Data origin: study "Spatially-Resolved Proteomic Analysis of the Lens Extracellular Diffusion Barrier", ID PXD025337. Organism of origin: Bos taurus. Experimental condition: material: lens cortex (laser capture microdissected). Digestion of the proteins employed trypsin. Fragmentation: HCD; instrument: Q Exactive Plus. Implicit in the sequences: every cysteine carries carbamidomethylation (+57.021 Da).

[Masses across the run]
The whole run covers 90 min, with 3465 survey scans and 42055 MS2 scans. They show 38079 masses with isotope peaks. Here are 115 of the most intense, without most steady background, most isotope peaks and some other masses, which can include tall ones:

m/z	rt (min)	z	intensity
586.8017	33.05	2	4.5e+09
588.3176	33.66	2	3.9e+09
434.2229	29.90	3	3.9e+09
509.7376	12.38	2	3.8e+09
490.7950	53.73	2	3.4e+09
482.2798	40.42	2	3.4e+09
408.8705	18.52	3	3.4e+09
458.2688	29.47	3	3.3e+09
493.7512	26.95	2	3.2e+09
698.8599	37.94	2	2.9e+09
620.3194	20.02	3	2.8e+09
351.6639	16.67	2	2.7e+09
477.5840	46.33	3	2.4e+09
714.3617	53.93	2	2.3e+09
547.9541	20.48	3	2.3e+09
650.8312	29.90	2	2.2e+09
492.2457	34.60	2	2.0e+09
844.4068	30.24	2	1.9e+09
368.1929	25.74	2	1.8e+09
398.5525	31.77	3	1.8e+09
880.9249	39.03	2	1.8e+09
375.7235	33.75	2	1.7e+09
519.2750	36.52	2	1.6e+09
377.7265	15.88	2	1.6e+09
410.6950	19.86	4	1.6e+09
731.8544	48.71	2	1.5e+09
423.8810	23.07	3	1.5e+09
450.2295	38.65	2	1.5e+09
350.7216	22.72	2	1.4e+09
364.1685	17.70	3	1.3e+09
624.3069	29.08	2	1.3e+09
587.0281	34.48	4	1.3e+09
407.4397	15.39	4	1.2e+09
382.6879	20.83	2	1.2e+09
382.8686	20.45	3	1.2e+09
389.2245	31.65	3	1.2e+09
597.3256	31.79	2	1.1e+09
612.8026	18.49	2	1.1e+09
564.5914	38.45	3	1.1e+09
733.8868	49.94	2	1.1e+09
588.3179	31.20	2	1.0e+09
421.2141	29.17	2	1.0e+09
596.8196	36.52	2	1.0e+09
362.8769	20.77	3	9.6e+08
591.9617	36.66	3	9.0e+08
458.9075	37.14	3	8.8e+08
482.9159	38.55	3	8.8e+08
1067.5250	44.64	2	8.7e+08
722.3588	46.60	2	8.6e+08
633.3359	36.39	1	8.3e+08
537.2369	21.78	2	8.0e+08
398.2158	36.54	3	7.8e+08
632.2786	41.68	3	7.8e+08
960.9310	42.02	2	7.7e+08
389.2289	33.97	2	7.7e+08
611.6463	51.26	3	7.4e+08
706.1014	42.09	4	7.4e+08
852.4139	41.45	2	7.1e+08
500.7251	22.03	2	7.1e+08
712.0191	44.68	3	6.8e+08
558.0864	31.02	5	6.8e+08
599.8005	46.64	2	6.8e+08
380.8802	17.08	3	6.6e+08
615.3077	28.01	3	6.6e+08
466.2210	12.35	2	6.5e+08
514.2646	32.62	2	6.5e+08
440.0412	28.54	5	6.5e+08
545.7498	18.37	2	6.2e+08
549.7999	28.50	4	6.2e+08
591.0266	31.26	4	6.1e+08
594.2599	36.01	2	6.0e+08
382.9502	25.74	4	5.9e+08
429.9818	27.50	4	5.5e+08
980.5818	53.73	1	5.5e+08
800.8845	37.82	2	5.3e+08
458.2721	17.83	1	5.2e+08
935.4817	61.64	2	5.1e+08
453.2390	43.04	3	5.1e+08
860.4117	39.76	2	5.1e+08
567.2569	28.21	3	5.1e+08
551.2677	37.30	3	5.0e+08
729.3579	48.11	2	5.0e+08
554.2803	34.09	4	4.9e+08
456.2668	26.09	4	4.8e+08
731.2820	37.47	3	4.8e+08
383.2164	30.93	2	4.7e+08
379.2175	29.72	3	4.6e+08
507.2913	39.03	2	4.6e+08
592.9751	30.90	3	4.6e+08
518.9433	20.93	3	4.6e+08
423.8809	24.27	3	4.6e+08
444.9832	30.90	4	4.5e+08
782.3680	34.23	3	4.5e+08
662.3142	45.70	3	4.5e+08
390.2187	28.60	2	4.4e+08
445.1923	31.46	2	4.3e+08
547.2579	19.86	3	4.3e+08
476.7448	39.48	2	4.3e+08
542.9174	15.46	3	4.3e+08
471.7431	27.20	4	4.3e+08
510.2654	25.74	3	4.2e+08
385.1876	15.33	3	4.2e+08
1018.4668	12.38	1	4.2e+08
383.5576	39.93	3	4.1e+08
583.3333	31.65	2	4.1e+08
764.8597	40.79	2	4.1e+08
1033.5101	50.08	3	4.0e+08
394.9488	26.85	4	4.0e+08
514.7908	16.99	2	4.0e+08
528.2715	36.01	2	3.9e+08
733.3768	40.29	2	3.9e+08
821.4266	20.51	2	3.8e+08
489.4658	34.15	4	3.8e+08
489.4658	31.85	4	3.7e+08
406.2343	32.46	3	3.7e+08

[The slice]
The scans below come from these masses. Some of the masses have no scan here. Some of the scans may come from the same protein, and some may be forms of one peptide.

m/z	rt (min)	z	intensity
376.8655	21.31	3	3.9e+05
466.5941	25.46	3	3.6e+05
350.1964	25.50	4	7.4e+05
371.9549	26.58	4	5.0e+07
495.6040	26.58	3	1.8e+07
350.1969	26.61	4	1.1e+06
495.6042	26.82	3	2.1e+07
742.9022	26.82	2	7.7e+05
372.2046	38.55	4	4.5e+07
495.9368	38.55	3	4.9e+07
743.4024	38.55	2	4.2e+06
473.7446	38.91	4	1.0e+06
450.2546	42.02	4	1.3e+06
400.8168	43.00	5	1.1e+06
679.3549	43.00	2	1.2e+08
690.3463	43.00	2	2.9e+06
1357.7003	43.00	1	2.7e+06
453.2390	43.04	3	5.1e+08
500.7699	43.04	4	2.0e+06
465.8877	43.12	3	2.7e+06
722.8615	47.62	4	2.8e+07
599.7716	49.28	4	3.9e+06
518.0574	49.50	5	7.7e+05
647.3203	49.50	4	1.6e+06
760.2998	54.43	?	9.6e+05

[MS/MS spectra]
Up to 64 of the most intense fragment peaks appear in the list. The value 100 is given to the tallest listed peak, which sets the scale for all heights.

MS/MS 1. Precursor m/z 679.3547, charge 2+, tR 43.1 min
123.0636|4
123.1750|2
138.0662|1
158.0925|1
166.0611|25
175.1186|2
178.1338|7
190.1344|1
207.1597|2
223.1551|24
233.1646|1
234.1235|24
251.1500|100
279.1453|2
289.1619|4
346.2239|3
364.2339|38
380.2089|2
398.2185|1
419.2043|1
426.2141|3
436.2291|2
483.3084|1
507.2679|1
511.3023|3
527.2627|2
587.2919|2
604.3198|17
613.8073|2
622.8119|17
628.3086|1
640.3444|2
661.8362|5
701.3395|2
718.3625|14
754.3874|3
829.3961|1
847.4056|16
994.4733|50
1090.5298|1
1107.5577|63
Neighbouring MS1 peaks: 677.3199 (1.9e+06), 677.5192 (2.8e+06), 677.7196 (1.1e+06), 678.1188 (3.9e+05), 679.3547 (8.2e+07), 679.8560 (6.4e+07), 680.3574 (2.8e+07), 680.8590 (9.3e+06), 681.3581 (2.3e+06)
Matches:
1. LHLFENPAFGGR (confident)
Source protein: Beta-crystallin B3 (CRYBB3, P19141)
Explained peaks:
ion	m/z
y1-NH3	158.0925
y1	175.1186
a2	223.1551
b2	251.1500
y3	289.1619
b3-H2O	346.2239
b3	364.2339
internal-HLF	398.2185
y4-NH3	419.2043
y4	436.2291
a4	483.3084
y5	507.2679
b4	511.3023
internal-HLFE	527.2627
y6-NH3	587.2919
y6	604.3198
y11-H2O^2	613.8073
y11^2	622.8119
b5	640.3444
y7-NH3	701.3395
y7	718.3625
b6	754.3874
y8-H2O	829.3961
y8	847.4056
y9	994.4733
y10-NH3	1090.5298
y10	1107.5577

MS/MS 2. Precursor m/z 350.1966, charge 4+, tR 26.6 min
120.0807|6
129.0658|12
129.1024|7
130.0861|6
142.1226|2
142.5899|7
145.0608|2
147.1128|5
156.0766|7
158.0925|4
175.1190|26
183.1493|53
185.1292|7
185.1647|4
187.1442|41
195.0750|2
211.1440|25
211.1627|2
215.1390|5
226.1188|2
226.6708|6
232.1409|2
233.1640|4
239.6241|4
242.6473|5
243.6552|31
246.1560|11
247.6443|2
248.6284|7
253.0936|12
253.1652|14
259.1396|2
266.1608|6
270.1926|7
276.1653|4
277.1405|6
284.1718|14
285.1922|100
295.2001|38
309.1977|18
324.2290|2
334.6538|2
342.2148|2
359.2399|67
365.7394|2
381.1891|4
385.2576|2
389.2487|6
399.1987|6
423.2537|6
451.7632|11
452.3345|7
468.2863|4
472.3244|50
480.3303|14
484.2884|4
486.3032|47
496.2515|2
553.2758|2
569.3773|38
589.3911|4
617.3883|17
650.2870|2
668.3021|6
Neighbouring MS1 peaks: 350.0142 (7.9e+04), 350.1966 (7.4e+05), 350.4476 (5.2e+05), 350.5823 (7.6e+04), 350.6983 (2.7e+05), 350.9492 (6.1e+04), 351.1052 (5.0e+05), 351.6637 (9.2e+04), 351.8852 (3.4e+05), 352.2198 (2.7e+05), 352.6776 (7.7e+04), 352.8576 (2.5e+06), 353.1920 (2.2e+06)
Matches:
1. LRPLHIDGPDHK (confident)
Source protein: Beta-crystallin B3 (CRYBB3, P19141)
Explained peaks:
ion	m/z
y1-H2O	129.1024
y1-NH3	130.0861
y2^2	142.5899
y1	147.1128
b3-H2O^2	175.1190
y4-H2O^2	239.6241
y4^2	248.6284
b2-NH3	253.1652
y2-H2O	266.1608
b2	270.1926
y5^2	277.1405
y2	284.1718
b5^2	309.1977
y6^2	334.6538
b6^2	365.7394
y3-H2O	381.1891
y3	399.1987
b7^2	423.2537
b8^2	451.7632
a4	452.3345
b4	480.3303
y4	496.2515
y5	553.2758
a5	589.3911
b5	617.3883
y6-H2O	650.2870
y6	668.3021

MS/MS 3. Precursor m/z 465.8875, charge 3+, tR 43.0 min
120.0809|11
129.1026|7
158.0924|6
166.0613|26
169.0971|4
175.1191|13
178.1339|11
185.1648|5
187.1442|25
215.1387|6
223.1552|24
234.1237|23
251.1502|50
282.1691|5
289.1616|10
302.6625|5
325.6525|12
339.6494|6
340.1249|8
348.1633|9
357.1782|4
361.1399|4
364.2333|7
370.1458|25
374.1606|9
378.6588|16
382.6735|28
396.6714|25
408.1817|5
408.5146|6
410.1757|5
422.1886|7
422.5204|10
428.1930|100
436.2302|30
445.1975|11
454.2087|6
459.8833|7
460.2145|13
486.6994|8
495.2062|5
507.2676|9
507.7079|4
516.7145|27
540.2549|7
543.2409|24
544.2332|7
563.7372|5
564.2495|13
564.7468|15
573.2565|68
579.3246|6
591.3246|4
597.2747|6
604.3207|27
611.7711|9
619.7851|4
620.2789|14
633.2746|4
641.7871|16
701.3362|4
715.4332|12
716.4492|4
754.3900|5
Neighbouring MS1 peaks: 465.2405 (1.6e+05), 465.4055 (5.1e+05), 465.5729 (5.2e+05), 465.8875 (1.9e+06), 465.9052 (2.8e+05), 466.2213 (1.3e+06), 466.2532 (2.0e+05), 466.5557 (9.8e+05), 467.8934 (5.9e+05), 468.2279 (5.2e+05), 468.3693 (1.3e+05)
Against scan 1, this peptide measures about 37.95 Da heavier. Shared peaks include that scan's b2, b3, y1, y3, y4, y5 and y6. Shifted by that mass, divided by the ion's charge: scan 1's y11^2 to 641.7871.
Matches:
1. LHLFENPAFGGR with a calcium ion in place of two protons (+37.947 Da) (unlocalised) (fairly confident)
Source protein: Beta-crystallin B3 (CRYBB3, P19141)
Explained peaks:
ion	m/z
imm(F)	120.0809
y1-NH3	158.0924
internal-PA	169.0971
y1	175.1191
a2	223.1552
b2	251.1502
y3	289.1616
y6^2	302.6625
b5^2	339.6494
b3	364.2333
b6^2	396.6714
y11^3	428.1930
y4	436.2302
b7^2	445.1975
precursor-H2O^3	459.8833
precursor-NH3^3	460.2145
y5	507.2676
y9-H2O^2	507.7079
y9^2	516.7145
y10-H2O^2	564.2495
y10-NH3^2	564.7468
y10^2	573.2565
y6	604.3207
y11-NH3^2	633.2746
y11^2	641.7871
y7-NH3	701.3362

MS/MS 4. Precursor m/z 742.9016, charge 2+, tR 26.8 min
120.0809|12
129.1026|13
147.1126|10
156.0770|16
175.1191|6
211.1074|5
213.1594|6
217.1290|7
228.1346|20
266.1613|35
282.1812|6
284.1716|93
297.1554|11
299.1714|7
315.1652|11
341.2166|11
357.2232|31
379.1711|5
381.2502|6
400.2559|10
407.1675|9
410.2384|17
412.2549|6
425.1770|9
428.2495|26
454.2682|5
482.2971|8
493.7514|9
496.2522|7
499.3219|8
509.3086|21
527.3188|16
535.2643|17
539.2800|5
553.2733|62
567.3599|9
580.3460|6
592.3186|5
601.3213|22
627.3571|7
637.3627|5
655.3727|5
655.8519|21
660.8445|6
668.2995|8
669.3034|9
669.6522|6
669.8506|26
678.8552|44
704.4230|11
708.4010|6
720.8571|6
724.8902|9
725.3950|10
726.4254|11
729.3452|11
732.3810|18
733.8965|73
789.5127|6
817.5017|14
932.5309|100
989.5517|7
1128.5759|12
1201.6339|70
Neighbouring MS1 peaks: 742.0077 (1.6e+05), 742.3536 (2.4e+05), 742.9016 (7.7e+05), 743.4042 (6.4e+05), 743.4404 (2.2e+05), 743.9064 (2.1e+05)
Against scan 2, this peptide measures about 87.03 Da heavier. Shared peaks include scan 2's y1, y2, y4, y5 and y6. Moved by the same mass: scan 2's b2 to 357.2232 (b3 here), b4 to 567.3599 (b5 here), b5 to 704.4230 (b6 here).
Matches:
1. SLRPLHIDGPDHK (confident)
Source protein: Beta-crystallin B3 (CRYBB3, P19141)
Explained peaks:
ion	m/z
y1-H2O	129.1026
y1	147.1126
y2-H2O	266.1613
y2	284.1716
b3	357.2232
b7-H2O^2	400.2559
internal-GPDH	407.1675
y4	496.2522
y5-H2O	535.2643
y5	553.2733
b5	567.3599
b11-H2O^2	592.3186
b11^2	601.3213
b12-H2O^2	660.8445
y6	668.2995
b12^2	669.8506
b6	704.4230
precursor-H2O^2	733.8965
a7	789.5127
b7	817.5017
b8	932.5309
b9	989.5517
y10	1128.5759
b11	1201.6339

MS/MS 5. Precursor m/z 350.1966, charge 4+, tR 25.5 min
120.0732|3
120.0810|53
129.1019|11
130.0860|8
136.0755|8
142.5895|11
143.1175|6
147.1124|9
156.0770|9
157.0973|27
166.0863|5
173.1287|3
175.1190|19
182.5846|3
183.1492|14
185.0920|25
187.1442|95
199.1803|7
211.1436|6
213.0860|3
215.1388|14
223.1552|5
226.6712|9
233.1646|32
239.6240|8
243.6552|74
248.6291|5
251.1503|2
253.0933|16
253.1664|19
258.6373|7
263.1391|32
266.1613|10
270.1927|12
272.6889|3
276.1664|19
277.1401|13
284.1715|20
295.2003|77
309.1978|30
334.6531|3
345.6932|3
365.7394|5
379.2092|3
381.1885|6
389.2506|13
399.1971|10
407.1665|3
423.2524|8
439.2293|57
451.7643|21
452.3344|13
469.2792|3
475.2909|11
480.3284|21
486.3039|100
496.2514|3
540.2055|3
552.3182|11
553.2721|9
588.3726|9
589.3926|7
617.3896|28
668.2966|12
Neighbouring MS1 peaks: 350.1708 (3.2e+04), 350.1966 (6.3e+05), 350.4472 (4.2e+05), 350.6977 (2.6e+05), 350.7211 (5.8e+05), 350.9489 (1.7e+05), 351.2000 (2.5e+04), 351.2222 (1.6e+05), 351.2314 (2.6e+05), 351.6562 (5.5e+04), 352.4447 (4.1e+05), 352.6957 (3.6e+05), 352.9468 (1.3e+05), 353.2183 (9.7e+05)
Same precursor as scan 2. Recurring here: scan 2's y2^2, y3, y4, y4^2, y5, y5^2, y6 and y6^2.
Matches:
1. LRPLHIDGPDHK (confident)
Source protein: Beta-crystallin B3 (CRYBB3, P19141)
Explained peaks:
ion	m/z
y1-H2O	129.1019
y1-NH3	130.0860
y2^2	142.5895
y1	147.1124
y4^3	166.0863
b3-H2O^2	175.1190
y4-H2O^2	239.6240
y4^2	248.6291
b2-NH3	253.1664
y9^4	258.6373
y2-H2O	266.1613
b2	270.1927
y5^2	277.1401
y2	284.1715
b5^2	309.1978
y6^2	334.6531
precursor-H2O^4	345.6932
b6^2	365.7394
y3-H2O	381.1885
y3	399.1971
internal-GPDH	407.1665
b7^2	423.2524
b8^2	451.7643
a4	452.3344
b4	480.3284
y4	496.2514
y5	553.2721
a5	589.3926
b5	617.3896
y6	668.2966

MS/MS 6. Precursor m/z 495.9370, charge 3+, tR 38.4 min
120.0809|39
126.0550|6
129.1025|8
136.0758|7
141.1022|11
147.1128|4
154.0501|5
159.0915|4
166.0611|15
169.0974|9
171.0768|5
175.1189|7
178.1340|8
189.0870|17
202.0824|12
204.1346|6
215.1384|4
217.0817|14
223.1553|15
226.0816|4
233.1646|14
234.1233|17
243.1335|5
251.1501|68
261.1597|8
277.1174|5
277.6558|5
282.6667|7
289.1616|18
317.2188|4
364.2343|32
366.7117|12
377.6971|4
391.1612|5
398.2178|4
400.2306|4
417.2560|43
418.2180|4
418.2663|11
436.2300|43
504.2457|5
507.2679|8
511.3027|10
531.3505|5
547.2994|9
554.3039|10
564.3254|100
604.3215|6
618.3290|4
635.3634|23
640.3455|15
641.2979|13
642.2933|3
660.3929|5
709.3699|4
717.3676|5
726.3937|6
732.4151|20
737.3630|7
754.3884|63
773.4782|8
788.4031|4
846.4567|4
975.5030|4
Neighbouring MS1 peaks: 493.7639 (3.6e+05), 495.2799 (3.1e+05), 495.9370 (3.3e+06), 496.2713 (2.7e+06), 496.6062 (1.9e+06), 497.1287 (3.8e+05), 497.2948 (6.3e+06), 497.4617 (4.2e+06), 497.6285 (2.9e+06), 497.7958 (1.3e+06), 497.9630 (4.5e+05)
Relative to scan 1, the neutral mass is about 128.09 Da heavier. The peaks in common include scan 1's b2, b3, b4, b5 and b6. Moved by the same mass: that scan's y3 to 417.2560 (y4 here), y4 to 564.3254 (y5 here), y5 to 635.3634 (y6 here), y6 to 732.4151 (y7 here), y7 to 846.4567 (y8 here).
Matches:
1. LHLFENPAFGGRK (confident)
Source protein: Beta-crystallin B3 (CRYBB3, P19141)
Explained peaks:
ion	m/z
imm(F)	120.0809
y1-H2O	129.1025
internal-PA-CO	141.1022
y1	147.1128
internal-PA	169.0974
a2	223.1553
internal-LF-CO	233.1646
b2	251.1501
internal-LF	261.1597
internal-FE	277.1174
y5^2	282.6667
b3	364.2343
y7^2	366.7117
b6^2	377.6971
internal-FEN	391.1612
internal-HLF	398.2178
y4-NH3	400.2306
y4	417.2560
internal-FGGR	418.2180
internal-LFEN	504.2457
b4	511.3027
y5-NH3	547.2994
y5	564.3254
y11^2	618.3290
y6	635.3634
b5	640.3455
a6	726.3937
y7	732.4151
b6-NH3	737.3630
b6	754.3884
y8	846.4567
y9	975.5030

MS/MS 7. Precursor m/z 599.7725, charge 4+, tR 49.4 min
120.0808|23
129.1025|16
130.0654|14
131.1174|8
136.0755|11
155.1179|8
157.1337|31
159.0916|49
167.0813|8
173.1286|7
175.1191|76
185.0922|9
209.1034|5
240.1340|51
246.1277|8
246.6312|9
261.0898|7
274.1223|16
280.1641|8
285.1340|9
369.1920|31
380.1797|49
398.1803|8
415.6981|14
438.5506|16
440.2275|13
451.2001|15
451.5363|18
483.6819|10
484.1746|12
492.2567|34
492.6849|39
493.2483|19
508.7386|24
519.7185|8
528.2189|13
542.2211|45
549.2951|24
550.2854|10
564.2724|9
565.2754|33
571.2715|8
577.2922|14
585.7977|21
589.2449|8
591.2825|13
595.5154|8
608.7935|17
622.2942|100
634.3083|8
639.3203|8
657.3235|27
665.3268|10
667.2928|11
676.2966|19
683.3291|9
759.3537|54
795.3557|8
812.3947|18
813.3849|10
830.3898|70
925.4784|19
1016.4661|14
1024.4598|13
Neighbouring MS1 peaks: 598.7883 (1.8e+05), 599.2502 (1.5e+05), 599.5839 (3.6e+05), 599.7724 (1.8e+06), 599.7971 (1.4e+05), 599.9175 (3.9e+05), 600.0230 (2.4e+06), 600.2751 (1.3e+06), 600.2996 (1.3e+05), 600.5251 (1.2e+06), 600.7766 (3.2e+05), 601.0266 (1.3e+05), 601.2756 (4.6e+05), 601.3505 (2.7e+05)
Matches:
1. KMEIVDDDVPSLWAHGFQDR plus a calcium ion in place of two protons (+37.947 Da), site not determined (tentative)
Source protein: Beta-crystallin B3 (CRYBB3, P19141), if the peptide is right
Explained peaks:
ion	m/z
imm(F)	120.0808
imm(W)	159.0916
internal-PS-H2O	167.0813
y1	175.1191
internal-PS	185.0922
internal-AH	209.1034
internal-ME	261.0898
y6^2	380.1797
y7^2	415.6981
y11^3	438.5506
b8-H2O^2	483.6819
b8-NH3^2	484.1746
b8^2	492.6849
y8^2	508.7386
b9^2	542.2211
y4	565.2754
precursor-NH3^4	595.5154
y10^2	608.7935
y5	622.2942
y11^2	657.3235
y6	759.3537
y7	830.3898
y8	1016.4661

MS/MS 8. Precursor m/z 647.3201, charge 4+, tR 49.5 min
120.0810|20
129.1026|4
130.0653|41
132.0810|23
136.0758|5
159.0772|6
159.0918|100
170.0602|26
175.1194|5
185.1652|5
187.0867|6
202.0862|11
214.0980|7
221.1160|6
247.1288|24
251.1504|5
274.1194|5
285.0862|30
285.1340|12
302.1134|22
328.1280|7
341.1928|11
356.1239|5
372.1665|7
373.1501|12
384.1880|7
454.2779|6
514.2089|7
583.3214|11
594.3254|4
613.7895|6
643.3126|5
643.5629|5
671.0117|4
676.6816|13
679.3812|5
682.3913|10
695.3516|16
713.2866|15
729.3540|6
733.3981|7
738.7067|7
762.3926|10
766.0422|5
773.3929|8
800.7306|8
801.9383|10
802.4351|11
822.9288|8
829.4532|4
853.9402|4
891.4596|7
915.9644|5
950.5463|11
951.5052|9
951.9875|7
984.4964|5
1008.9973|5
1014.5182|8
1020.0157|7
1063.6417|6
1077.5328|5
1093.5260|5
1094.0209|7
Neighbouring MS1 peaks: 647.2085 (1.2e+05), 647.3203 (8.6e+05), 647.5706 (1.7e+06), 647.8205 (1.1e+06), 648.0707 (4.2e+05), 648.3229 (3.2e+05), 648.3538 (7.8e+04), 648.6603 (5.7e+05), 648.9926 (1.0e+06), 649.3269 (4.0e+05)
Matches:
1. WDAWSNSHHSDSLLSLRPLHID (confident)
Source protein: Beta-crystallin B3 (CRYBB3, P19141)
Explained peaks:
ion	m/z
imm(W)	159.0918
y2	247.1288
a2	274.1194
b2	302.1134
b3	373.1501
y3	384.1880
internal-SLRP	454.2779
y5	594.3254
y18^3	676.6816
y13^2	733.3981
y19^3	738.7067
y20^3	762.3926
y21^3	800.7306
y14^2	801.9383
y14^2 M+1	802.4351
y8	950.5463
y18^2	1014.5182
b19-NH3^2	1093.5260
b19-NH3^2 M+1	1094.0209

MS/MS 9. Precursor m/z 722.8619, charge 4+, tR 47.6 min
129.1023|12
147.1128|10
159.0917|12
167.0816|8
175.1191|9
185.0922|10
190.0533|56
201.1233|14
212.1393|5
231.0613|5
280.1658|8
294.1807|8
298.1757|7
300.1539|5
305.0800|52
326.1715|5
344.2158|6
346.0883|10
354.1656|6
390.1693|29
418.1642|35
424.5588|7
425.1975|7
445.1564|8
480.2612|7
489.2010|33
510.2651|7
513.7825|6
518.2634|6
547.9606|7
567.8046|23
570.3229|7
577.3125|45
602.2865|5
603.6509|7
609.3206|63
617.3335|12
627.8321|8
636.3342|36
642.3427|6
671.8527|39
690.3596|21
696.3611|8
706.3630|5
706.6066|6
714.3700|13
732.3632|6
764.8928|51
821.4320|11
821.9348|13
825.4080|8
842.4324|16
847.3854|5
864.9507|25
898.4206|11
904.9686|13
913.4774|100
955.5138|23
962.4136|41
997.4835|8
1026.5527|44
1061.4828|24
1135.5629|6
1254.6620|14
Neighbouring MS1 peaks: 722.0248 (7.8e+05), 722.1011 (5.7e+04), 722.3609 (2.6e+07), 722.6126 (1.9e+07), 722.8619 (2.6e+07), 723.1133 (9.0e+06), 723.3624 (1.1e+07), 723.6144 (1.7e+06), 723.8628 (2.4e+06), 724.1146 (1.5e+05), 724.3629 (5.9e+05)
Matches:
1. KM(ox)EIVDDDVPSLWAHGFQDRVASVR at M+2 (confident)
Source protein: Beta-crystallin B3 (CRYBB3, P19141)
Explained peaks:
ion	m/z
imm(W)	159.0917
internal-PS-H2O	167.0816
y1	175.1191
internal-PS	185.0922
internal-SL	201.1233
b2-CH4SO	212.1393
internal-DD	231.0613
internal-PSL-H2O	280.1658
internal-PSL	298.1757
y6^2	344.2158
internal-DDD	346.0883
internal-M(ox)EI	390.1693
y11^3	424.5588
internal-VDDD	445.1564
y13^3	510.2651
b4	518.2634
y14^3	547.9606
y10^2	567.8046
y16^3	609.3206
b5	617.3335
y11^2	636.3342
y17^3	642.3427
y12^2	671.8527
precursor-CH4SO^4	706.3630
b6	732.3632
y13^2	764.8928
y14^2	821.4320
y14^2 M+1	821.9348
b7	847.3854
y15^2	864.9507
b8-CH4SO	898.4206
y16-NH3^2	904.9686
y16^2	913.4774
b8	962.4136
b9-CH4SO	997.4835
b9	1061.4828

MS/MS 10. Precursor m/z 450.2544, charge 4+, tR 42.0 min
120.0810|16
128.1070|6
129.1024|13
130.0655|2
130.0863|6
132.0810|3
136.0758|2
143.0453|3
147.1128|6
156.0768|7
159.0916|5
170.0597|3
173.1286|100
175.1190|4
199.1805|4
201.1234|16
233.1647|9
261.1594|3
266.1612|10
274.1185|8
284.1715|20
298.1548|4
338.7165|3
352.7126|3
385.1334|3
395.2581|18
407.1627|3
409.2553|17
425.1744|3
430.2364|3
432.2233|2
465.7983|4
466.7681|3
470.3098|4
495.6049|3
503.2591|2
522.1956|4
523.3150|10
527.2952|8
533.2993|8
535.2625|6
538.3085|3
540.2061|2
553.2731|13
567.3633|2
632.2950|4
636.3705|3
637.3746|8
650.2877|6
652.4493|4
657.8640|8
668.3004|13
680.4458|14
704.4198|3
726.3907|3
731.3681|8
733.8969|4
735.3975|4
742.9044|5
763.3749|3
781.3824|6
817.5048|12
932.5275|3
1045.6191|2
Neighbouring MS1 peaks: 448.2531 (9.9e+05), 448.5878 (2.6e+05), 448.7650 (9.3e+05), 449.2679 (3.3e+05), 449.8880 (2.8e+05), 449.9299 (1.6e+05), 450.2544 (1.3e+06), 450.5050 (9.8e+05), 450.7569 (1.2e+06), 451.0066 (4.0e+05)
Compared with scan 4, this peptide measures about 313.20 Da heavier. Recurring here: scan 4's y1, y2, y5 and y6.
Matches:
1. SLLSLRPLHIDGPDHK (fairly confident)
Source protein: Beta-crystallin B3 (CRYBB3, P19141)
Explained peaks:
ion	m/z
y1-H2O	129.1024
y1-NH3	130.0863
y1	147.1128
a2	173.1286
b2	201.1234
y2-H2O	266.1612
y2	284.1715
internal-DGPD	385.1334
internal-LSLR	470.3098
y13^3	495.6049
y14^3	533.2993
y5-H2O	535.2625
y5	553.2731
y6-H2O	650.2877
y6	668.3004
y13-H2O^2	733.8969
y13^2	742.9044
y7-H2O	763.3749
y7	781.3824

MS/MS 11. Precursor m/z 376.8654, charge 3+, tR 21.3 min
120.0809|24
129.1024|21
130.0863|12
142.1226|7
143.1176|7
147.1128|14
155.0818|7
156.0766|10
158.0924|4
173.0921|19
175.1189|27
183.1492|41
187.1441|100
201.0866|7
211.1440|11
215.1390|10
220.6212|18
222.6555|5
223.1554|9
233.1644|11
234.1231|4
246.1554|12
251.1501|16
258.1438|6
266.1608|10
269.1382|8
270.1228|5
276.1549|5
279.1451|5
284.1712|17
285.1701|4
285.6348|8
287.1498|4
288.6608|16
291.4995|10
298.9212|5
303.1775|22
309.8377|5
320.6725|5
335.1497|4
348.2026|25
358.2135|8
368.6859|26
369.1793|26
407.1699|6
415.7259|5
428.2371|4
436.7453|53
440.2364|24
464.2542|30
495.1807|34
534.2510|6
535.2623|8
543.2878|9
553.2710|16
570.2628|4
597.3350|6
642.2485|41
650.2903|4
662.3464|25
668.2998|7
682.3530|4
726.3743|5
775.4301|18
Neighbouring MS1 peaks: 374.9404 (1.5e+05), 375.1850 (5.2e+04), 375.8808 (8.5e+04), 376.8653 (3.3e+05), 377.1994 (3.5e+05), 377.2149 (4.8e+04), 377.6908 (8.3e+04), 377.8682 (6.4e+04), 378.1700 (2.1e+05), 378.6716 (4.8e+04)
Relative to scan 2, the neutral mass is about 269.18 Da lighter. The peaks in common include scan 2's y1, y2, y5 and y6. Shifted by that mass, divided by the ion's charge: scan 2's b4 to 211.1440 (b2 here), b5 to 348.2026 (b3 here), b7^2 to 288.6608 (b5^2 here).
Matches:
1. PLHIDGPDHK (confident)
Source protein: Beta-crystallin B3 (CRYBB3, P19141)
Explained peaks:
ion	m/z
y1-H2O	129.1024
y1-NH3	130.0863
y1	147.1128
a2	183.1492
b2	211.1440
y2-H2O	266.1608
y2	284.1712
b5^2	288.6608
b3	348.2026
y5-H2O	535.2623
y5	553.2710
y6-H2O	650.2903
y6	668.2998

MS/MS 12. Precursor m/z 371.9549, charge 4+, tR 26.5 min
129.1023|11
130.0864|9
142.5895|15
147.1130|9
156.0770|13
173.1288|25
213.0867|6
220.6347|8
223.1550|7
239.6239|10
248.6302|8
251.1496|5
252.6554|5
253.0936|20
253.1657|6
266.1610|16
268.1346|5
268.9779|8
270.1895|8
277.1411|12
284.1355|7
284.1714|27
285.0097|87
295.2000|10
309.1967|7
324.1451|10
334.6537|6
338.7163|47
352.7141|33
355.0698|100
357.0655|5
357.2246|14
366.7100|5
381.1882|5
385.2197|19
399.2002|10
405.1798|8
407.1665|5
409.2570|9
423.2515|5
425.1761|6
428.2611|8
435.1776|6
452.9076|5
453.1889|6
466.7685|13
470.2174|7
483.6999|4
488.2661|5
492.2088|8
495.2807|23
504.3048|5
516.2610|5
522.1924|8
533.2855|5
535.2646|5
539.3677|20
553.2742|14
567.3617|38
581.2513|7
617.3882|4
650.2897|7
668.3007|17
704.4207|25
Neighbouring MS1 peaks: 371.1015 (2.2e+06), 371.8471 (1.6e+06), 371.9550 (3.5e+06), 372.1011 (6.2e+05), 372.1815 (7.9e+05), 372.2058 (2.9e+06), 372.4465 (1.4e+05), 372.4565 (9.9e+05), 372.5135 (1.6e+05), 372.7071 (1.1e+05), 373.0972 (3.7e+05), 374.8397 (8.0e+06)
The same neutral mass as scan 4, in a different charge state and at about the same time. Shared peaks include that scan's b3, b5, b6, y1, y2, y5 and y6.
Matches:
1. SLRPLHIDGPDHK (confident)
Source protein: Beta-crystallin B3 (CRYBB3, P19141)
Explained peaks:
ion	m/z
y1-H2O	129.1023
y1-NH3	130.0864
y2^2	142.5895
y1	147.1130
a2	173.1288
y4-H2O^2	239.6239
y4^2	248.6302
y2-H2O	266.1610
y5-H2O^2	268.1346
y5^2	277.1411
y2	284.1714
y6^2	334.6537
b6^2	352.7141
b3	357.2246
y3-H2O	381.1882
y3	399.2002
internal-GPDH	407.1665
b7^2	409.2570
b8^2	466.7685
b9^2	495.2807
internal-RPLH	504.3048
y5-H2O	535.2646
a5	539.3677
y5	553.2742
b5	567.3617
y6-H2O	650.2897
y6	668.3007
b6	704.4207

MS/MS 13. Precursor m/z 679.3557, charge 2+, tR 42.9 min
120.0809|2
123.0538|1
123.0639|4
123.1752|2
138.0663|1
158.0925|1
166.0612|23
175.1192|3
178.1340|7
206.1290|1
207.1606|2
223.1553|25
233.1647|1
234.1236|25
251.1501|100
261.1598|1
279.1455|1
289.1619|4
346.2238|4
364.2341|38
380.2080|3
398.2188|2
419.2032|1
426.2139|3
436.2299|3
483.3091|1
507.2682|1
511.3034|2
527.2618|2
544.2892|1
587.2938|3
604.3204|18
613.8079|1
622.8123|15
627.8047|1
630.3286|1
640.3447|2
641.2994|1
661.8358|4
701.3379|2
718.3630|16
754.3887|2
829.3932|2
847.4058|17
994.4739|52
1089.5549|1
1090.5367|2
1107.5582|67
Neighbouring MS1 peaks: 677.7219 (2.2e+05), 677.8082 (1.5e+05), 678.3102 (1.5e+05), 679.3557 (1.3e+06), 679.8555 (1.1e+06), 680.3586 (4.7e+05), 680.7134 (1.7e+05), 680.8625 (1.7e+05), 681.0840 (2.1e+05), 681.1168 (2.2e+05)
The same precursor as scan 1 and at about the same time. Recurring here: scan 1's y4, y5, y6, y7, y8, y9, y10 and y11^2.
Matches:
1. LHLFENPAFGGR (confident)
Source protein: Beta-crystallin B3 (CRYBB3, P19141)
Explained peaks:
ion	m/z
imm(F)	120.0809
y1-NH3	158.0925
y1	175.1192
a2	223.1553
internal-LF-CO	233.1647
b2	251.1501
internal-LF	261.1598
y3	289.1619
b3-H2O	346.2238
b3	364.2341
internal-HLF	398.2188
y4-NH3	419.2032
y4	436.2299
a4	483.3091
y5	507.2682
b4	511.3034
internal-HLFE	527.2618
y6-NH3	587.2938
y6	604.3204
y11-H2O^2	613.8079
y11^2	622.8123
b5	640.3447
y7-NH3	701.3379
y7	718.3630
b6	754.3887
y8-H2O	829.3932
y8	847.4058
y9	994.4739
y10-H2O	1089.5549
y10-NH3	1090.5367
y10	1107.5582

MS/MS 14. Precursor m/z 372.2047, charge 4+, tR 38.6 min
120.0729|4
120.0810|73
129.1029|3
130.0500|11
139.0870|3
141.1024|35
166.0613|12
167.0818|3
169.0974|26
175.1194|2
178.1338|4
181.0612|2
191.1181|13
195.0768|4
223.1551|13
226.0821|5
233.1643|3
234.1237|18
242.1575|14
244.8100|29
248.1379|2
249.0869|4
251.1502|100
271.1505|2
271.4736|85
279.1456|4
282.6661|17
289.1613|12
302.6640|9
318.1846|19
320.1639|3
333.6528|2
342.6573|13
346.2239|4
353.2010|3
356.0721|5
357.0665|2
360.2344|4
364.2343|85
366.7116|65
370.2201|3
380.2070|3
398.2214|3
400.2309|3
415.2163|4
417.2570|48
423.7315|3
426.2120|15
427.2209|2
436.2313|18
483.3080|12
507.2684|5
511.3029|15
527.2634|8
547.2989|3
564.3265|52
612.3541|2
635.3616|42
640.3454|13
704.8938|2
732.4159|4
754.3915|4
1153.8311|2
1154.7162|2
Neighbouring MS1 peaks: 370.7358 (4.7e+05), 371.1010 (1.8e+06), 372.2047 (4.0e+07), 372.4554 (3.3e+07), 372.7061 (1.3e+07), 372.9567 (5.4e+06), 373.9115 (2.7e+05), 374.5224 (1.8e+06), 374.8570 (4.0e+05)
Same neutral mass as scan 6, at another charge and at about the same time. Shared peaks include scan 6's b5, b6, y4, y5, y5^2, y6, y7 and y7^2.
Matches:
1. LHLFENPAFGGRK (confident)
Source protein: Beta-crystallin B3 (CRYBB3, P19141)
Explained peaks:
ion	m/z
imm(F)	120.0810
y1-H2O	129.1029
internal-PA-CO	141.1024
internal-PA	169.0974
a2	223.1551
y7^3	244.8100
b2	251.1502
internal-GGR	271.1505
y5^2	282.6661
y6^2	318.1846
b3-H2O	346.2239
y3	360.2344
b3	364.2343
y7^2	366.7116
internal-HLF	398.2214
y4-NH3	400.2309
y8-NH3^2	415.2163
y4	417.2570
y8^2	423.7315
a4	483.3080
b4	511.3029
internal-HLFE	527.2634
y5-NH3	547.2989
y5	564.3265
a5	612.3541
y6	635.3616
b5	640.3454
y7	732.4159
b6	754.3915

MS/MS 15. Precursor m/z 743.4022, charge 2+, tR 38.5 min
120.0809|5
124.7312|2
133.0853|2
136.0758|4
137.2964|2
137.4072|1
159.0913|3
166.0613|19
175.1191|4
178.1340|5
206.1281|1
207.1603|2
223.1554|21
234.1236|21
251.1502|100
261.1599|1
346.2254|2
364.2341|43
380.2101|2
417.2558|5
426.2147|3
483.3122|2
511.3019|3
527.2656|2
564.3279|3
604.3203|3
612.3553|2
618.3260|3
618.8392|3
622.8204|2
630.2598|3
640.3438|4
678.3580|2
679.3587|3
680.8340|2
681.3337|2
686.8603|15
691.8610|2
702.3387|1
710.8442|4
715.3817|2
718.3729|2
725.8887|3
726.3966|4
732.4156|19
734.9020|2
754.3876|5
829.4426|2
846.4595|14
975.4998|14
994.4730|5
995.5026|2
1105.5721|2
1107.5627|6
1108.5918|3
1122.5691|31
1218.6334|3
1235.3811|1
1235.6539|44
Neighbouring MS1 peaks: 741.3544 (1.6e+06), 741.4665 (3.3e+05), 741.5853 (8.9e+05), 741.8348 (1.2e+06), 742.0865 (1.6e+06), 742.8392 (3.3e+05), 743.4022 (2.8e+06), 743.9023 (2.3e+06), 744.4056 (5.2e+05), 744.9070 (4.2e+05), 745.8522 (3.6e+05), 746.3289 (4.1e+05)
Same neutral mass as scan 14, in a different charge state and at about the same time. The peaks in common include that scan's b2, b3, b4, b5, b6, y4, y5 and y7.
Matches:
1. LHLFENPAFGGRK (confident)
Source protein: Beta-crystallin B3 (CRYBB3, P19141)
Explained peaks:
ion	m/z
imm(F)	120.0809
a2	223.1554
b2	251.1502
internal-LF	261.1599
b3-H2O	346.2254
b3	364.2341
y4	417.2558
b4	511.3019
y5	564.3279
y11^2	618.3260
b5	640.3438
y12^2	686.8603
y7-NH3	715.3817
a6	726.3966
y7	732.4156
b6	754.3876
y8	846.4595
y9	975.4998
y10	1122.5691
y11-NH3	1218.6334
y11	1235.6539

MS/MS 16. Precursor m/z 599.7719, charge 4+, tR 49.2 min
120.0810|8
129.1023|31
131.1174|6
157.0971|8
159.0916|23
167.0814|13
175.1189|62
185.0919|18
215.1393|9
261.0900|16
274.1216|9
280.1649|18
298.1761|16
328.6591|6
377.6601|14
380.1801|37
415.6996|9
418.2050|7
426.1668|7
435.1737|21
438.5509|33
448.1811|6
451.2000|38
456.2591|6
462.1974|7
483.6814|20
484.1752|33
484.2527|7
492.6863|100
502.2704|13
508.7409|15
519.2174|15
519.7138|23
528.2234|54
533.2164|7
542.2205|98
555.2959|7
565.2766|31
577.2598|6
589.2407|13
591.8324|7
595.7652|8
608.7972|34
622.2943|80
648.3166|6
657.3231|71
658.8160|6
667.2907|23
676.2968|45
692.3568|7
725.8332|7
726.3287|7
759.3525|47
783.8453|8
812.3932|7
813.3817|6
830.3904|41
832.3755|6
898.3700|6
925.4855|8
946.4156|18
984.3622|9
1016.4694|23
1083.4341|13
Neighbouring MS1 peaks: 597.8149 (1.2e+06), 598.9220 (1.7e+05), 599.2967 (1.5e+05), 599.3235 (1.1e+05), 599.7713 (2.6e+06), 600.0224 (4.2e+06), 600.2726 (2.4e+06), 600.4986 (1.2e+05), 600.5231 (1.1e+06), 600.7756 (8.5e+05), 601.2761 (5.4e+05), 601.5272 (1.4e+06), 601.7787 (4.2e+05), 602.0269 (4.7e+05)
Matches: unidentified

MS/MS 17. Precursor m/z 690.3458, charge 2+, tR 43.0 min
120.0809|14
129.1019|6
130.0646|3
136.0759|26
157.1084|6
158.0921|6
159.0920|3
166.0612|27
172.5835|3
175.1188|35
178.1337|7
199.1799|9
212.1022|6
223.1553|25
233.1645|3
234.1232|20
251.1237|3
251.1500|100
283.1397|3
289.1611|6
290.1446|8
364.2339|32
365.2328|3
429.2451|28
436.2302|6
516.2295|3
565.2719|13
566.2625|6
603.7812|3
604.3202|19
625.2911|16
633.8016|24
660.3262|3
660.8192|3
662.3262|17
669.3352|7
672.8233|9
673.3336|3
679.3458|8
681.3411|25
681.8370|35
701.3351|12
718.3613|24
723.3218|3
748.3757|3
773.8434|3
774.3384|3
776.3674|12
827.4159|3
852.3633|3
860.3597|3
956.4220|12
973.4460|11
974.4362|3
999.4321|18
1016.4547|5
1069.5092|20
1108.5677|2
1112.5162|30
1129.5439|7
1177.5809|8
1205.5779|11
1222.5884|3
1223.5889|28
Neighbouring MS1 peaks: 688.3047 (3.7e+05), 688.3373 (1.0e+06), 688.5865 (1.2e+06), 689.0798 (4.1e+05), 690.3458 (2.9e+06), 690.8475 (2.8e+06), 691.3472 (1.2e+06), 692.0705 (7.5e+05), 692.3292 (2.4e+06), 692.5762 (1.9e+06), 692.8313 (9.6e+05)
Against scan 13, the neutral mass is about 21.98 Da heavier. Recurring here: that scan's b2, b3, y1, y3, y4, y6 and y7. Shifted by that mass, divided by the ion's charge: scan 13's b5 to 662.3262, b6 to 776.3674, y9 to 1016.4547, y10 to 1129.5439, y11^2 to 633.8016.
Matches:
1. LHLFENPAFGGR with a sodium ion in place of a proton (+21.982 Da) (unlocalised) (fairly confident)
Source protein: Beta-crystallin B3 (CRYBB3, P19141)
Explained peaks:
ion	m/z
imm(F)	120.0809
y1-H2O	157.1084
y1-NH3	158.0921
y1	175.1188
internal-NP	212.1022
a2	223.1553
b2	251.1500
internal-NPA	283.1397
y3	289.1611
b3	364.2339
y4	436.2302
y10^2	565.2719
b10-NH3^2	566.2625
y6	604.3202
y11-NH3^2	625.2911
y11^2	633.8016
b5	662.3262
precursor-H2O^2	681.3411
precursor-NH3^2	681.8370
y7-NH3	701.3351
y7	718.3613
a6	748.3757
b6	776.3674
y8-NH3	852.3633
y9-NH3	999.4321
y9	1016.4547
y10-NH3	1112.5162
y10	1129.5439
a11	1177.5809
b11	1205.5779

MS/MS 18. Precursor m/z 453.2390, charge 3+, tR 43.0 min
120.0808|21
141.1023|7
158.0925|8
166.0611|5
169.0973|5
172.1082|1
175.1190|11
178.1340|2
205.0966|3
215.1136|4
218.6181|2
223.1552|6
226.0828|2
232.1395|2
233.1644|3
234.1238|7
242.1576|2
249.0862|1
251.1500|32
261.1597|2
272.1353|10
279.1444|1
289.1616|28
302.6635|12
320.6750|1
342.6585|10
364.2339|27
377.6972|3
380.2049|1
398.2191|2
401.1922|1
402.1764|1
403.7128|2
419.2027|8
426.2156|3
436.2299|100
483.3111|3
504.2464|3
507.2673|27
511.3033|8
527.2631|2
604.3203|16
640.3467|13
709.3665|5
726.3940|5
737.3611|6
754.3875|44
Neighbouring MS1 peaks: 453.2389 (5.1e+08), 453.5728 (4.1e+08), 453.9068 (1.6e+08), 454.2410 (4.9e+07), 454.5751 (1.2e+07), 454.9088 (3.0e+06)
The same neutral mass as scan 1, in a different charge state and at about the same time. Shared peaks include scan 1's b4, b5, b6, y1, y3, y4, y5 and y6.
Matches:
1. LHLFENPAFGGR (confident)
Source protein: Beta-crystallin B3 (CRYBB3, P19141)
Explained peaks:
ion	m/z
imm(F)	120.0808
internal-PA-CO	141.1023
y1-NH3	158.0925
internal-PA	169.0973
y1	175.1190
internal-FG	205.0966
y2-NH3	215.1136
y4^2	218.6181
a2	223.1552
y2	232.1395
internal-LF-CO	233.1644
b2	251.1500
internal-LF	261.1597
y3-NH3	272.1353
y3	289.1616
y6^2	302.6635
b5^2	320.6750
b3	364.2339
b6^2	377.6972
internal-HLF	398.2191
y4-NH3	419.2027
y4	436.2299
a4	483.3111
internal-LFEN	504.2464
y5	507.2673
b4	511.3033
internal-HLFE	527.2631
y6	604.3203
b5	640.3467
a6	726.3940
b6-NH3	737.3611
b6	754.3875

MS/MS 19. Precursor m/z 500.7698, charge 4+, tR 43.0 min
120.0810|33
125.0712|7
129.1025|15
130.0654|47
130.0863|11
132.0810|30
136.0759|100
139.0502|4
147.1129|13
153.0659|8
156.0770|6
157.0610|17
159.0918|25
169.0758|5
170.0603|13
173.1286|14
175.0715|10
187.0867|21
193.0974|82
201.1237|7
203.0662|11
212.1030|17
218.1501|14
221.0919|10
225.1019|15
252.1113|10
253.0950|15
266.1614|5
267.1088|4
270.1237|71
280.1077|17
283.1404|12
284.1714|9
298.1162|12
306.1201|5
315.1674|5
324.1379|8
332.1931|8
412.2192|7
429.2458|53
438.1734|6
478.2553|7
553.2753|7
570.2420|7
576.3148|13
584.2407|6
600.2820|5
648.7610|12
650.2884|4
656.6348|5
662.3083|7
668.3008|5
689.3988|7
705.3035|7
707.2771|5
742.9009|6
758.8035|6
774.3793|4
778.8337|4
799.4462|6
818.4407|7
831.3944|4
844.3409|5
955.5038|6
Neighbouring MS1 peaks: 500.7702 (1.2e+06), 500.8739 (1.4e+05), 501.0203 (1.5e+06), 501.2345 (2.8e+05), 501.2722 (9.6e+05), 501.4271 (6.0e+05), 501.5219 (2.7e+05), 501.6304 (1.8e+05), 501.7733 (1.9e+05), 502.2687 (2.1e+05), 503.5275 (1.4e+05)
Compared with scan 10, the neutral mass is about 202.06 Da heavier. The peaks in common include that scan's y1, y2, y5, y6 and y13^2.
Matches:
1. SDSLLSLRPLHIDGPDHK (fairly confident)
Source protein: Beta-crystallin B3 (CRYBB3, P19141)
Explained peaks:
ion	m/z
y1-H2O	129.1025
y1-NH3	130.0863
y1	147.1129
a2	175.0715
b2	203.0662
y2-H2O	266.1614
y2	284.1714
y5	553.2753
y6-H2O	650.2884
y6	668.3008
y13^2	742.9009
y14^2	799.4462

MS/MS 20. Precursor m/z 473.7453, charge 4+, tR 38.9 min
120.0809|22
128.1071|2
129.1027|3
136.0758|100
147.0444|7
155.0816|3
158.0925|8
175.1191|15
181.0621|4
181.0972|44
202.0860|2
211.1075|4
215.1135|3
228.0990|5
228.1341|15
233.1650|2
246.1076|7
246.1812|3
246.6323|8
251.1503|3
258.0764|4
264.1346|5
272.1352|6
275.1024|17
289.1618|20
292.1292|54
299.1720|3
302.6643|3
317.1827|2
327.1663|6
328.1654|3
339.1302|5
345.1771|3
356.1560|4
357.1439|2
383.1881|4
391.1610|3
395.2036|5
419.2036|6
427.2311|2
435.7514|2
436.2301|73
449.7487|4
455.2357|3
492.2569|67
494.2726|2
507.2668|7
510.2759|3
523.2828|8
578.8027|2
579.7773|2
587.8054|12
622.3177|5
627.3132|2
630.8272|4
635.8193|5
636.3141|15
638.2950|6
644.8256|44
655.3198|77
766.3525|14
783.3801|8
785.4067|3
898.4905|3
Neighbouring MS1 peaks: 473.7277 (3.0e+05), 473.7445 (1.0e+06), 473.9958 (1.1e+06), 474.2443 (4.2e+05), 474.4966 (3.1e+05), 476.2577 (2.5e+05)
Compared with scan 13, the neutral mass is about 534.26 Da heavier. The peaks in common include that scan's y1, y3, y4 and y5. Shifted by that mass: scan 13's b2 to 785.4067 (b7 here), b3 to 898.4905 (b8 here).
Matches:
1. GPDHKLHLFENPAFGGR (confident)
Source protein: Beta-crystallin B3 (CRYBB3, P19141)
Explained peaks:
ion	m/z
imm(F)	120.0809
b2	155.0816
y1-NH3	158.0925
y1	175.1191
y2-NH3	215.1135
y3-NH3	272.1352
y3	289.1618
y6^2	302.6643
internal-FEN	391.1610
y4-NH3	419.2036
y4	436.2301
b8^2	449.7487
internal-DHKL	494.2726
y5	507.2668
b9^2	523.2828
b10-H2O^2	578.8027
b10^2	587.8054
b11-H2O^2	635.8193
b11-NH3^2	636.3141
b11^2	644.8256
b7	785.4067
b8	898.4905

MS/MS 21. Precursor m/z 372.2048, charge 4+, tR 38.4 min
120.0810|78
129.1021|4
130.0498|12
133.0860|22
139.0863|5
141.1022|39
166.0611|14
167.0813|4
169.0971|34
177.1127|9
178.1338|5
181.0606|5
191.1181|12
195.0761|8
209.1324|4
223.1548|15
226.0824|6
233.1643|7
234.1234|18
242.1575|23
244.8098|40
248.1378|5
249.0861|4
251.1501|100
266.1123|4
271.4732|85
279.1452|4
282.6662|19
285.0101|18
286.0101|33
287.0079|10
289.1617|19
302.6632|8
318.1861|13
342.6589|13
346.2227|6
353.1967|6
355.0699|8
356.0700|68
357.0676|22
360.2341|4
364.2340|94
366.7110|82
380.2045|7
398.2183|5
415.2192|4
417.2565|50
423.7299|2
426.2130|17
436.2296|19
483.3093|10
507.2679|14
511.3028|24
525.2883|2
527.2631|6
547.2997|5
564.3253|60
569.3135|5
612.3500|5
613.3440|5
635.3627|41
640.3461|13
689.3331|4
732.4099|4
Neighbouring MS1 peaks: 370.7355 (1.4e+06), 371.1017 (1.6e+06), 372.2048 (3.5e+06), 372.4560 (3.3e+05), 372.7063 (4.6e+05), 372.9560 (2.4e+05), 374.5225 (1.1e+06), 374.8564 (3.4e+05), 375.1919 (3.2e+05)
Same neutral mass as scan 15, in a different charge state and at about the same time. Recurring here: that scan's b2, b3, b4, b5, y4, y5 and y7.
Matches:
1. LHLFENPAFGGRK (confident)
Source protein: Beta-crystallin B3 (CRYBB3, P19141)
Explained peaks:
ion	m/z
imm(F)	120.0810
y1-H2O	129.1021
internal-PA-CO	141.1022
internal-PA	169.0971
y4^2	209.1324
a2	223.1548
y7^3	244.8098
b2	251.1501
y5^2	282.6662
y6^2	318.1861
b3-H2O	346.2227
y3	360.2341
b3	364.2340
y7^2	366.7110
internal-HLF	398.2183
y8-NH3^2	415.2192
y4	417.2565
y8^2	423.7299
a4	483.3093
b4	511.3028
internal-HLFE	527.2631
y5-NH3	547.2997
y5	564.3253
a5	612.3500
y6	635.3627
b5	640.3461
y7	732.4099

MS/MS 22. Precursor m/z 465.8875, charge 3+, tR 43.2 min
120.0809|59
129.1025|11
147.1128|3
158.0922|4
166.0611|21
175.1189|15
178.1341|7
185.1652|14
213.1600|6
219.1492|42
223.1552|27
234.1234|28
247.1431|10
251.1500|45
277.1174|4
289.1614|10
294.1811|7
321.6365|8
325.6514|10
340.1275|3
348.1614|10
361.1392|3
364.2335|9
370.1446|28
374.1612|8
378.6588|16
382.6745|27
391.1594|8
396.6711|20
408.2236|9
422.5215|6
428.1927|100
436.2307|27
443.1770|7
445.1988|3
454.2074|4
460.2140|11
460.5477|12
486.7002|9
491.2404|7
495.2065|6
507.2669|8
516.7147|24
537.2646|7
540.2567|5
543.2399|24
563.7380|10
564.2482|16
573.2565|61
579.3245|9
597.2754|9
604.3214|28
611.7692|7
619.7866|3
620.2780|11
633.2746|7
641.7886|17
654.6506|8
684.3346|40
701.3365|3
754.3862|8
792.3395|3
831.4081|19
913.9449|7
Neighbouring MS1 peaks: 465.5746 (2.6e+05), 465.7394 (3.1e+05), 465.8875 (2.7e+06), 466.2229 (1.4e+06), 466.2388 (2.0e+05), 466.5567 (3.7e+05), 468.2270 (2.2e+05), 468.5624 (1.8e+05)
Same precursor as scan 3 and at about the same time. Shared peaks include that scan's y3, y4, y5, y6, y9^2, y10^2, y11^2 and y11^3.
Matches:
1. LHLFENPAFGGR with a calcium ion in place of two protons (+37.947 Da); the site is not settled (fairly confident)
Source protein: Beta-crystallin B3 (CRYBB3, P19141)
Explained peaks:
ion	m/z
imm(F)	120.0809
y1-NH3	158.0922
y1	175.1189
a2	223.1552
b2	251.1500
y3	289.1614
b3	364.2335
b6^2	396.6711
y11^3	428.1927
y4	436.2307
y8^2	443.1770
b7^2	445.1988
precursor-NH3^3	460.2140
precursor-NH3^3 M+1	460.5477
y5	507.2669
y9^2	516.7147
y10-H2O^2	564.2482
y10^2	573.2565
y6	604.3214
y11-NH3^2	633.2746
y11^2	641.7886
y7-NH3	701.3365
b6	792.3395

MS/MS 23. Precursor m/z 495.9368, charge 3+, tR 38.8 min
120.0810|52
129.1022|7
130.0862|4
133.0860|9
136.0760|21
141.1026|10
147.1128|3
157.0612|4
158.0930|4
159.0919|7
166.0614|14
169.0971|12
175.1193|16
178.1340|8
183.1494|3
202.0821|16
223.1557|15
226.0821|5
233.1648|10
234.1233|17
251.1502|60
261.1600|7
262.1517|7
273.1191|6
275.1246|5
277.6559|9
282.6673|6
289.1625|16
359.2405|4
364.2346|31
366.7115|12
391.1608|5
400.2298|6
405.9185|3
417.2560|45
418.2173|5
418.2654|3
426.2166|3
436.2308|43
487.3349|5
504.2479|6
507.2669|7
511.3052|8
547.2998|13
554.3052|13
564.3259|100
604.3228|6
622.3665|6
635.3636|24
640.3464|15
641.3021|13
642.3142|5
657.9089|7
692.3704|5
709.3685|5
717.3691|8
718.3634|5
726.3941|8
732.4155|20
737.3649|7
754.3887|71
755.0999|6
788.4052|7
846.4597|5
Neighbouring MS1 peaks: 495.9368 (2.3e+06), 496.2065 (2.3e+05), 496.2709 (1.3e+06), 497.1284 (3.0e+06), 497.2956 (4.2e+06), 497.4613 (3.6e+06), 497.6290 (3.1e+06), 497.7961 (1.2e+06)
Same precursor as scan 6 and at about the same time. Recurring here: that scan's y1, y4, y5, y5^2, y6, y7, y7^2 and y8.
Matches:
1. LHLFENPAFGGRK (confident)
Source protein: Beta-crystallin B3 (CRYBB3, P19141)
Explained peaks:
ion	m/z
imm(F)	120.0810
y1-H2O	129.1022
y1-NH3	130.0862
internal-PA-CO	141.1026
y1	147.1128
internal-PA	169.0971
a2	223.1557
internal-LF-CO	233.1648
b2	251.1502
internal-LF	261.1600
y5^2	282.6673
b3	364.2346
y7^2	366.7115
internal-FEN	391.1608
y4-NH3	400.2298
y4	417.2560
internal-FGGR	418.2173
internal-LFEN	504.2479
b4	511.3052
y5-NH3	547.2998
y5	564.3259
y6	635.3636
b5	640.3464
a6	726.3941
y7	732.4155
b6-NH3	737.3649
b6	754.3887
y8	846.4597

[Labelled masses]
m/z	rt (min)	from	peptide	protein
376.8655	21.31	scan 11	PLHIDGPDHK	CRYBB3
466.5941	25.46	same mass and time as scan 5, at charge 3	LRPLHIDGPDHK	CRYBB3
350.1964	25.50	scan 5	LRPLHIDGPDHK	CRYBB3
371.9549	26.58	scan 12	SLRPLHIDGPDHK	CRYBB3
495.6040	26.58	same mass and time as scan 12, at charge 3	SLRPLHIDGPDHK	CRYBB3
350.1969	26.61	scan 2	LRPLHIDGPDHK	CRYBB3
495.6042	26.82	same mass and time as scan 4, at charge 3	SLRPLHIDGPDHK	CRYBB3
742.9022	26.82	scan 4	SLRPLHIDGPDHK	CRYBB3
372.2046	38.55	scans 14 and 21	LHLFENPAFGGRK	CRYBB3
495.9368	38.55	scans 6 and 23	LHLFENPAFGGRK	CRYBB3
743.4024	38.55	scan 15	LHLFENPAFGGRK	CRYBB3
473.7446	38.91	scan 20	GPDHKLHLFENPAFGGR	CRYBB3
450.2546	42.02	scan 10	SLLSLRPLHIDGPDHK	CRYBB3
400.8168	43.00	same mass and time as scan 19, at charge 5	SDSLLSLRPLHIDGPDHK	CRYBB3
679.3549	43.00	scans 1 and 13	LHLFENPAFGGR	CRYBB3
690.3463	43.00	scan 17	LHLFENPAFGGR, carrying a sodium ion in place of a proton (+21.982 Da) at an undetermined site	CRYBB3
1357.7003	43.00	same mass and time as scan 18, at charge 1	LHLFENPAFGGR	CRYBB3
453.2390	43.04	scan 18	LHLFENPAFGGR	CRYBB3
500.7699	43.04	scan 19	SDSLLSLRPLHIDGPDHK	CRYBB3
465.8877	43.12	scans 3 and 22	LHLFENPAFGGR and a calcium ion in place of two protons (+37.947 Da), position not fixed by the fragments	CRYBB3
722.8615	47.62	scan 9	KM(ox)EIVDDDVPSLWAHGFQDRVASVR at M+2	CRYBB3
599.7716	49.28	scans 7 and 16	KMEIVDDDVPSLWAHGFQDR plus a calcium ion in place of two protons (+37.947 Da), site not determined (only a guess)	CRYBB3, if the peptide is right
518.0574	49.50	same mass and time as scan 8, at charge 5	WDAWSNSHHSDSLLSLRPLHID	CRYBB3
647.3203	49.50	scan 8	WDAWSNSHHSDSLLSLRPLHID	CRYBB3
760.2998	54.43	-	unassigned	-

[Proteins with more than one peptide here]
- Scans 1, 2, 3, 4, 5, 6, 8, 9, 10, 11, 12, 13, 14, 15, 17, 18, 19, 20, 21, 22 and 23: 10 peptides of Beta-crystallin B3 (CRYBB3, P19141). These scans cover residues 89-152 of its 211 residues. Scan 7 may belong here too.